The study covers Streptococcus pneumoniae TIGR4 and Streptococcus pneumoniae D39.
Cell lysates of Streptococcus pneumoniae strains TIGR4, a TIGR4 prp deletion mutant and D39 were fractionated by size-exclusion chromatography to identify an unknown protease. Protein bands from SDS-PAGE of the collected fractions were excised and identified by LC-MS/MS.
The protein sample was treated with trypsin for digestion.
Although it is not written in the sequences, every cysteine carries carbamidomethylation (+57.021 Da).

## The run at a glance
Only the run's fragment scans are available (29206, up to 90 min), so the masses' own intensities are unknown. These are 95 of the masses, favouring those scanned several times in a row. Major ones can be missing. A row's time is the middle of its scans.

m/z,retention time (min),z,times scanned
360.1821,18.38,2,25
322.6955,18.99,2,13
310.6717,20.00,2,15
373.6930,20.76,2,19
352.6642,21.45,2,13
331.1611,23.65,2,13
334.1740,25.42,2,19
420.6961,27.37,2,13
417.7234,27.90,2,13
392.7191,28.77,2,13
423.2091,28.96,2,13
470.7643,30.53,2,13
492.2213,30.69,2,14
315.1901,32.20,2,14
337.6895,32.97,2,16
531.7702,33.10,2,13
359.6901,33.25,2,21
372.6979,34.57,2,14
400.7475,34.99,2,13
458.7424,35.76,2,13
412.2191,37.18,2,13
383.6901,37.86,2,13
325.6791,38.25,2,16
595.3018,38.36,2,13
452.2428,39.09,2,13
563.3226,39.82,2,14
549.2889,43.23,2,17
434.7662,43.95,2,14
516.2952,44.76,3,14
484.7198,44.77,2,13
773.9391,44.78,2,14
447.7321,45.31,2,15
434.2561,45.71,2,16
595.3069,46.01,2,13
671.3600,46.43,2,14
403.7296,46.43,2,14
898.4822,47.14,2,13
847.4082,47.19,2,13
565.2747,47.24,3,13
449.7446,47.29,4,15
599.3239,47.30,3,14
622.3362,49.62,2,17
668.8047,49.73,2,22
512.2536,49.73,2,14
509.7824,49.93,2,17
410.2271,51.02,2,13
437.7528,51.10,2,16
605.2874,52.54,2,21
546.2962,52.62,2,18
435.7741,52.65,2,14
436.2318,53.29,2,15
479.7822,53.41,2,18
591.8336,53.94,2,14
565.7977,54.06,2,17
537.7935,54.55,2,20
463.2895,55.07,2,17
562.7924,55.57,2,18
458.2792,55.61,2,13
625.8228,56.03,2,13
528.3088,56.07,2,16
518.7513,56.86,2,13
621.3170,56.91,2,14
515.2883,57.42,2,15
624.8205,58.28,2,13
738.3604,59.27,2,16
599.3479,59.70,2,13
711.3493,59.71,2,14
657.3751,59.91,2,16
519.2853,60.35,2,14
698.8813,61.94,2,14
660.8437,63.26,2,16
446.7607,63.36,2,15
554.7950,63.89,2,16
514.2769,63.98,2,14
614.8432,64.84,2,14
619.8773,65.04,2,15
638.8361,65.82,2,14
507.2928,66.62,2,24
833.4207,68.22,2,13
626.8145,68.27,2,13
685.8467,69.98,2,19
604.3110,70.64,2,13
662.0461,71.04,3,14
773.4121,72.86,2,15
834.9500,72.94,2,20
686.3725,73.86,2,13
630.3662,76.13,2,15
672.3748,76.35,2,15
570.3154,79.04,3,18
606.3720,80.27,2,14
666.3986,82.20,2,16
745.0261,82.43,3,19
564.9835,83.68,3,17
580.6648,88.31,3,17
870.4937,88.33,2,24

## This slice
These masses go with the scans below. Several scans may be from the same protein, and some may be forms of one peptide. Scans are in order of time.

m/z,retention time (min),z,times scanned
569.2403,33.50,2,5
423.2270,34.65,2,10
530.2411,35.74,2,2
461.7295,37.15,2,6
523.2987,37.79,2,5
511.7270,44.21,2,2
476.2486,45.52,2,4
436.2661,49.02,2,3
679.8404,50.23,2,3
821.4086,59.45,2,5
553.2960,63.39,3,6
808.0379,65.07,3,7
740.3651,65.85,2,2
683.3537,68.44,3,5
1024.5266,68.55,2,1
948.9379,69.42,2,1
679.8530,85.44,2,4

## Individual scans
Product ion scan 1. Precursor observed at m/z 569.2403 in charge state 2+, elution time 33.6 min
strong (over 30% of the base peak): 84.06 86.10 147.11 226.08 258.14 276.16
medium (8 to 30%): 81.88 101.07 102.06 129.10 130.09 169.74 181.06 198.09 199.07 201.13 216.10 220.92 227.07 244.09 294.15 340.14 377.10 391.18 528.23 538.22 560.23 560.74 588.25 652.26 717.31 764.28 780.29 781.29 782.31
What each peak is:
- 147.11: y1
- 276.16: y2
- 391.18: y3
- 538.22: y4
- 652.26: y5
- 244.09: b2
- 129.10: y1-H2O
- 130.09: y1-NH3
- 258.14: y2-H2O
- 764.28: y6-NH3
- 226.08: b2-H2O
- 227.07: b2-NH3
- 101.07: a1
- 216.10: a2
- 560.23: prec-H2O++
- 560.74: prec-NH3++
- 86.10: imm(L/I)
- 102.06: imm(E)
Interpretation: QDLENM[+15.9949]DEK
ID confidence: confident
Source protein: Phosphoglucomutase (pgm, A0A0H2ZN08)

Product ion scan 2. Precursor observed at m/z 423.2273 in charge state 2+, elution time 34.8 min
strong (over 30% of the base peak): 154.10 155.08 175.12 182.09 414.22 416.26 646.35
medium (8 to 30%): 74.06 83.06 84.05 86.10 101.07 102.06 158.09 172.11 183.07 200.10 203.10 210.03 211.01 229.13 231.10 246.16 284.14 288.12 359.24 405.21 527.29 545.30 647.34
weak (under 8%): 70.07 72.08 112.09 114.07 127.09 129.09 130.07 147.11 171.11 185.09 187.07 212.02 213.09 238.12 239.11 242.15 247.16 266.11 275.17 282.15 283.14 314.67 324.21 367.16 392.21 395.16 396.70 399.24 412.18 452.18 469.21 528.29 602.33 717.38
What each peak is:
- 175.12: y1
- 246.16: y2
- 359.24: y3
- 416.26: y4
- 545.30: y5
- 646.35: y6
- 717.38: y7
- 200.10: b2
- 158.09: y1-NH3
- 229.13: y2-NH3
- 399.24: y4-NH3
- 527.29: y5-H2O
- 528.29: y5-NH3
- 314.67: y6-H2O++
- 182.09: b2-H2O
- 183.07: b2-NH3
- 283.14: b3-H2O
- 412.18: b4-H2O
- 469.21: b5-H2O
- 101.07: a1
- 172.11: a2
- 414.22: prec-H2O++
- 171.11: internal-GL
- 187.07: internal-EG
- 203.10: internal-TE-CO
- 213.09: internal-TE-H2O
- 231.10: internal-TE
- 288.12: internal-TEG
- 74.06: imm(T)
- 86.10: imm(L/I)
- 102.06: imm(E)
- 112.09: imm(R-NH3)
Interpretation: QATEGLAR
ID confidence: confident
Source protein: Phosphoglucomutase (pgm, A0A0H2ZN08)

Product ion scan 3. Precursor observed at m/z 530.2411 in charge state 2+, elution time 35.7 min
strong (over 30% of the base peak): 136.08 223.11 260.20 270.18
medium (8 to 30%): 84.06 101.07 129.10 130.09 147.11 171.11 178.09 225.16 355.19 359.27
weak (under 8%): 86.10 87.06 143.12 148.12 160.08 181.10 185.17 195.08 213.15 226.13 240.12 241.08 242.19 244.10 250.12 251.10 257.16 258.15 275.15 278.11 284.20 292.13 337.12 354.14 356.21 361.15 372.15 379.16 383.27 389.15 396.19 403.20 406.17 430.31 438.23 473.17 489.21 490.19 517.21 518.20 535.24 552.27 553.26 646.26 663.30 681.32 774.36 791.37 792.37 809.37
What each peak is:
- 438.23: y3
- 552.27: y4
- 681.32: y5
- 809.37: y6
- 251.10: b2
- 379.16: b3
- 129.10: y1-H2O
- 257.16: y2-H2O
- 663.30: y5-H2O
- 791.37: y6-H2O
- 396.19: y6-H2O++
- 361.15: b3-H2O
- 490.19: b4-H2O
- 223.11: a2
- 354.14: internal-QEN-H2O
- 372.15: internal-QEN
- 87.06: imm(N)
- 101.07: imm(Q)
- 136.08: imm(Y)
Interpretation: SYQENYQK
ID confidence: confident
Source protein: Phosphoglucomutase (pgm, A0A0H2ZN08)

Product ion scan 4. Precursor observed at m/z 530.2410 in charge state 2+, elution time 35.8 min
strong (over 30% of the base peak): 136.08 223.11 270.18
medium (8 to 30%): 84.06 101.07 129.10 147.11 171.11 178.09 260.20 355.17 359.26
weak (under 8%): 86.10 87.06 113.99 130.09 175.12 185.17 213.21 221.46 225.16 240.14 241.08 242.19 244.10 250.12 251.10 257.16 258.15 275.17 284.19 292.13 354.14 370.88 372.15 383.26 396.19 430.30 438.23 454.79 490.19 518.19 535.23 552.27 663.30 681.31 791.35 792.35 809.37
Same precursor as scan 3 and at about the same time. Recurring here: scan 3's b2, y3, y4, y5 and y6.
What each peak is:
- 147.11: y1
- 275.17: y2
- 438.23: y3
- 552.27: y4
- 681.31: y5
- 809.37: y6
- 251.10: b2
- 129.10: y1-H2O
- 130.09: y1-NH3
- 663.30: y5-H2O
- 792.35: y6-NH3
- 396.19: y6-H2O++
- 490.19: b4-H2O
- 223.11: a2
- 292.13: internal-YQ
- 354.14: internal-QEN-H2O
- 372.15: internal-QEN
- 87.06: imm(N)
- 101.07: imm(Q)
- 136.08: imm(Y)
Interpretation: SYQENYQK
ID confidence: confident
Source protein: Phosphoglucomutase (pgm, A0A0H2ZN08)

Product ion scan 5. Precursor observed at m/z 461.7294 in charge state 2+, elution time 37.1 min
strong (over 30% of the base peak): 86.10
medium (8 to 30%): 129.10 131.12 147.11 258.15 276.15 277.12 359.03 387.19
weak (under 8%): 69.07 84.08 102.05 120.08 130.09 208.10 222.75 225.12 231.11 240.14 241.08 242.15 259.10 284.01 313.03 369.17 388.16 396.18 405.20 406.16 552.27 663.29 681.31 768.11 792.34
What each peak is:
- 147.11: y1
- 276.15: y2
- 405.20: y3
- 552.27: y4
- 681.31: y5
- 242.15: b2
- 129.10: y1-H2O
- 130.09: y1-NH3
- 258.15: y2-H2O
- 387.19: y3-H2O
- 663.29: y5-H2O
- 792.34: y6-NH3
- 396.18: y6-H2O++
- 225.12: b2-NH3
- 277.12: internal-EF
- 406.16: internal-EFE
- 84.08: imm(K-NH3)
- 86.10: imm(L/I)
- 102.05: imm(E)
- 120.08: imm(F)
Interpretation: IQEFEEK
ID confidence: confident
Source protein: Phosphoglucomutase (pgm, A0A0H2ZN08)

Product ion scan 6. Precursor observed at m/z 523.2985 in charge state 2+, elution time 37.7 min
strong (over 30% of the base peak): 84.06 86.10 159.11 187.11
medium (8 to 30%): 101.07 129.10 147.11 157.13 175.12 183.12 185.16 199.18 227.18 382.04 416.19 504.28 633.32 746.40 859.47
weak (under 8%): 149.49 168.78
What each peak is:
- 147.11: y1
- 504.28: y5
- 633.32: y6
- 746.40: y7
- 187.11: b2
- 129.10: y1-H2O
- 159.11: a2
- 86.10: imm(L/I)
Interpretation: SVLIENTAAK
ID confidence: confident
Source protein: Glucan 1,6-alpha-glucosidase (dexB, Q54796)

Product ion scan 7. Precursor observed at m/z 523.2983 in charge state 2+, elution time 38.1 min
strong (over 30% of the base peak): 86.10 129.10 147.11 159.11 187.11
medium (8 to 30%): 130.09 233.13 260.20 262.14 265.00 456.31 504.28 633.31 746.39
Same precursor as scan 6 and at about the same time. Shared peaks include that scan's b2, y1, y5, y6 and y7.
What each peak is:
- 147.11: y1
- 504.28: y5
- 633.31: y6
- 746.39: y7
- 187.11: b2
- 129.10: y1-H2O
- 130.09: y1-NH3
- 159.11: a2
- 86.10: imm(L/I)
Interpretation: SVLIENTAAK
ID confidence: confident
Source protein: Glucan 1,6-alpha-glucosidase (dexB, Q54796)

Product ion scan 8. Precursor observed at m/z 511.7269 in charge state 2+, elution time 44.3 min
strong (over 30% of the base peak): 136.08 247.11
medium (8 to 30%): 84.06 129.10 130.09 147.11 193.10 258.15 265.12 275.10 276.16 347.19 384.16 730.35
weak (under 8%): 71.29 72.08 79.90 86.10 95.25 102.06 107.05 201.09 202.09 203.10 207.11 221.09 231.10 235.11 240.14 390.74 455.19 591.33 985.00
What each peak is:
- 147.11: y1
- 276.16: y2
- 347.19: y3
- 730.35: y6
- 129.10: y1-H2O
- 130.09: y1-NH3
- 258.15: y2-H2O
- 275.10: b2-H2O
- 102.06: a1
- 265.12: a2
- 193.10: internal-YG-CO
- 201.09: internal-AE
- 207.11: internal-YA-CO
- 221.09: internal-YG
- 235.11: internal-YA
- 384.16: internal-YGY
- 455.19: internal-GYYA
- 136.08: imm(Y)
Interpretation: EYGYYAEK
ID confidence: probable
Source protein: Phosphoglucomutase (pgm, A0A0H2ZN08)

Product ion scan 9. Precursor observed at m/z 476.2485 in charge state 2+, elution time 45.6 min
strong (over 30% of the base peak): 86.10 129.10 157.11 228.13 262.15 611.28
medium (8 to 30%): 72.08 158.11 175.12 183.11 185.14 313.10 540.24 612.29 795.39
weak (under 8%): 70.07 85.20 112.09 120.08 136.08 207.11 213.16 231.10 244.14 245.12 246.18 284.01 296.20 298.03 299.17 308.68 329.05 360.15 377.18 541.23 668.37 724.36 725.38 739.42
What each peak is:
- 175.12: y1
- 262.15: y2
- 377.18: y3
- 540.24: y4
- 611.28: y5
- 724.36: y6
- 795.39: y7
- 228.13: b3
- 244.14: y2-H2O
- 245.12: y2-NH3
- 360.15: y3-NH3
- 129.10: a2
- 72.08: imm(V)
- 86.10: imm(L/I)
- 112.09: imm(R-NH3)
- 136.08: imm(Y)
Interpretation: GVAIAYDSR
ID confidence: confident
Source protein: Phosphoglucomutase (pgm, A0A0H2ZN08)

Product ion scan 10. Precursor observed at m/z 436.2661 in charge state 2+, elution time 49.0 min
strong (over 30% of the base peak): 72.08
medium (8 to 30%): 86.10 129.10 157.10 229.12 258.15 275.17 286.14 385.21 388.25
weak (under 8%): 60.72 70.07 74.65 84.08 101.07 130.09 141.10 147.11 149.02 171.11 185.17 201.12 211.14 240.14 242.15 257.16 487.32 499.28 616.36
What each peak is:
- 147.11: y1
- 275.17: y2
- 388.25: y3
- 487.32: y4
- 616.36: y5
- 157.10: b2
- 385.21: b4
- 130.09: y1-NH3
- 257.16: y2-H2O
- 258.15: y2-NH3
- 129.10: a2
- 201.12: internal-VE-CO
- 229.12: internal-VE
- 242.15: internal-LQ
- 286.14: internal-GVE
- 72.08: imm(V)
- 84.08: imm(K-NH3)
- 86.10: imm(L/I)
- 101.07: imm(Q)
Interpretation: VGVEVLQK
ID confidence: confident
Source protein: Phosphoglucomutase (pgm, A0A0H2ZN08)

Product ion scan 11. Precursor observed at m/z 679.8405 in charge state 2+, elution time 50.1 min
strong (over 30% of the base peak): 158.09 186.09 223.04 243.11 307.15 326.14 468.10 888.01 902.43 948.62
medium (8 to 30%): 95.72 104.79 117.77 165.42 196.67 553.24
What each peak is:
- 307.15: y2
- 902.43: y8
- 186.09: b2
- 243.11: b3
- 326.14: b4-H2O
- 158.09: a2
Interpretation: NAGTLPENAALCK
ID confidence: probable
Source protein: Phosphoglucomutase (pgm, A0A0H2ZN08)

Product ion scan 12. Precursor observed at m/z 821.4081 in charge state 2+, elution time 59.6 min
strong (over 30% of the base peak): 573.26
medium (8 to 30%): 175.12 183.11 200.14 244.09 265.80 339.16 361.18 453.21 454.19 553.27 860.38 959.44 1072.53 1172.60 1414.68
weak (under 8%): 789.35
What each peak is:
- 175.12: y1
- 361.18: y3
- 573.26: y5
- 860.38: y8
- 959.44: y9
- 1072.53: y10
- 1414.68: y14
- 339.16: b4-NH3
- 453.21: b5-H2O
- 454.19: b5-NH3
- 553.27: b6-NH3
- 200.14: a2
- 244.09: internal-GAD
Interpretation: QVGADVLVATDPDADR
ID confidence: probable
Source protein: Phosphoglucomutase (pgm, A0A0H2ZN08)

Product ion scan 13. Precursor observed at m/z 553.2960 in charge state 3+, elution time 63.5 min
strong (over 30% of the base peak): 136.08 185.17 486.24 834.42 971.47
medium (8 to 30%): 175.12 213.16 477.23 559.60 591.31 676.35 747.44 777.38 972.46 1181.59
What each peak is:
- 175.12: y1
- 676.35: y6
- 777.38: y7
- 834.42: y8
- 971.47: y9
- 486.24: y9++
- 591.31: y11++
- 213.16: b2
- 477.23: y9-H2O++
- 185.17: a2
- 136.08: imm(Y)
Interpretation: IVYTPLHGTGEMLAR
ID confidence: confident
Source protein: Phosphoglucomutase (pgm, A0A0H2ZN08)

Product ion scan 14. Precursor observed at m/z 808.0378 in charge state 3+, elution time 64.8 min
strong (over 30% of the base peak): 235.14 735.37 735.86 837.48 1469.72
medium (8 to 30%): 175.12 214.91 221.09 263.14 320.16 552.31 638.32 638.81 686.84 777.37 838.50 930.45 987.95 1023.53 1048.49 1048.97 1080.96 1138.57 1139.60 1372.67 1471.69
What each peak is:
- 175.12: y1
- 552.31: y4
- 837.48: y7
- 1023.53: y9
- 1138.57: y10
- 638.32: y11++
- 1372.67: y12
- 686.84: y12++
- 1469.72: y13
- 735.37: y13++
- 263.14: b2
- 320.16: b3
- 235.14: a2
- 221.09: internal-YG
Interpretation: VYGEDGGQM[+15.9949]PPHDADALTTYIR
ID confidence: probable
Source protein: Phosphoglucomutase (pgm, A0A0H2ZN08)

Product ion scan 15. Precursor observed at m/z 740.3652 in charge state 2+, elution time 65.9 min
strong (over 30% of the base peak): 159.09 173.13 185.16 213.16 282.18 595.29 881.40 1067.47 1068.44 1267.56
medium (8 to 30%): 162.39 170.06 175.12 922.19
What each peak is:
- 175.12: y1
- 595.29: y4
- 1067.47: y8
- 1267.56: y10
- 213.16: b2
- 282.18: b3-H2O
- 185.16: a2
- 159.09: imm(W)
Interpretation: IVSIWGNDQEYR
ID confidence: probable
Source protein: Glucan 1,6-alpha-glucosidase (dexB, Q54796)

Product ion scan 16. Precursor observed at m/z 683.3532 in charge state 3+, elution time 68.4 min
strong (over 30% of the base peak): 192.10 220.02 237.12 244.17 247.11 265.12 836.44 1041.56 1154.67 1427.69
What each peak is:
- 244.17: y2
- 1041.56: y10
- 1154.67: y11
- 265.12: b2
- 247.11: b2-H2O
- 237.12: a2
Interpretation: YTLADGSWIAVRPSGTEPK
ID confidence: possible
Source protein: Phosphoglucomutase (pgm, A0A0H2ZN08), if the peptide is right

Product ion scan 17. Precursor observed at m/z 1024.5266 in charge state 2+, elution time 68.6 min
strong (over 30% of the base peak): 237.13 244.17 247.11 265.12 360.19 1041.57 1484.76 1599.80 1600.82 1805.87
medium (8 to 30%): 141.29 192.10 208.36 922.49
What each peak is:
- 244.17: y2
- 1041.57: y10
- 1599.80: y15
- 265.12: b2
- 247.11: b2-H2O
- 360.19: b3-H2O
Interpretation: YTLADGSWIAVRPSGTEPK
ID confidence: possible
Source protein: Phosphoglucomutase (pgm, A0A0H2ZN08), if the peptide is right

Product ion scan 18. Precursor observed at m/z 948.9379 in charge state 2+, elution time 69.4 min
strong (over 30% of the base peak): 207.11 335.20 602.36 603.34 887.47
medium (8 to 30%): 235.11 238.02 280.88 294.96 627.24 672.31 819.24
What each peak is:
- 335.20: y3
- 602.36: y6
- 887.47: y9
- 235.11: b2
- 207.11: a2
Interpretation: SFMDSNGDGVGDLPGITSK
ID confidence: possible
Source protein: Glucan 1,6-alpha-glucosidase (dexB, Q54796), if the peptide is right

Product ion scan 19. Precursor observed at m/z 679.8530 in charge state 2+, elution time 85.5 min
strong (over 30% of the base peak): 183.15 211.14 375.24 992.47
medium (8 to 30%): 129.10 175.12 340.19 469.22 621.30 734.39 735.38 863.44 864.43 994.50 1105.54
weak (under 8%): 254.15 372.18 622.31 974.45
What each peak is:
- 175.12: y1
- 375.24: y3
- 621.30: y5
- 734.39: y6
- 863.44: y7
- 992.47: y8
- 1105.54: y9
- 254.15: b3
- 974.45: y8-H2O
- 129.10: a2
- 183.15: internal-PI-CO
- 211.14: internal-PI
- 372.18: internal-IEE
Interpretation: GVPIEEIMDSIR
ID confidence: possible
Other candidates: GVPLEEIMDSIR [unlikely]
I/L variants: identical fragment masses.
Source protein: Glucan 1,6-alpha-glucosidase (dexB, Q54796)

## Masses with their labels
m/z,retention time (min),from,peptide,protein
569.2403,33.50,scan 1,QDLENM[+15.9949]DEK,pgm
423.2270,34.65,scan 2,QATEGLAR,pgm
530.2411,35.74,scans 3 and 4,SYQENYQK,pgm
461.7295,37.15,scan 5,IQEFEEK,pgm
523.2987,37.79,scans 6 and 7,SVLIENTAAK,dexB
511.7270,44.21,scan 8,EYGYYAEK,pgm
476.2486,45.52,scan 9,GVAIAYDSR,pgm
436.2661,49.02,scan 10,VGVEVLQK,pgm
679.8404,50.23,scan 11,NAGTLPENAALCK,pgm
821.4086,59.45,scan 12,QVGADVLVATDPDADR,pgm
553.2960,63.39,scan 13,IVYTPLHGTGEMLAR,pgm
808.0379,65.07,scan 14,VYGEDGGQM[+15.9949]PPHDADALTTYIR,pgm
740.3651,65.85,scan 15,IVSIWGNDQEYR,dexB
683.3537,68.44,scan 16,YTLADGSWIAVRPSGTEPK (uncertain),"pgm, if the peptide is right"
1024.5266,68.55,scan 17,YTLADGSWIAVRPSGTEPK (uncertain),"pgm, if the peptide is right"
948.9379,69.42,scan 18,SFMDSNGDGVGDLPGITSK (uncertain),"dexB, if the peptide is right"
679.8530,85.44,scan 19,GVPIEEIMDSIR (I or L uncertain),dexB

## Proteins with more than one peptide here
- Scans 1, 2, 3, 4, 5, 8, 9, 10, 11, 12, 13 and 14: 11 peptides of Phosphoglucomutase (pgm, A0A0H2ZN08). These scans cover residues 2-9, 22-30, 65-72, 85-93, 155-176, 232-246, 293-316, 342-354, 387-393 and 450-457 of its 572 residues. Scans 16 and 17 may belong here too.
- Scans 6, 7, 15 and 19: 3 peptides of Glucan 1,6-alpha-glucosidase (dexB, Q54796). These scans cover residues 317-328, 383-394 and 507-516 of its 535 residues. Scan 18 may belong here too.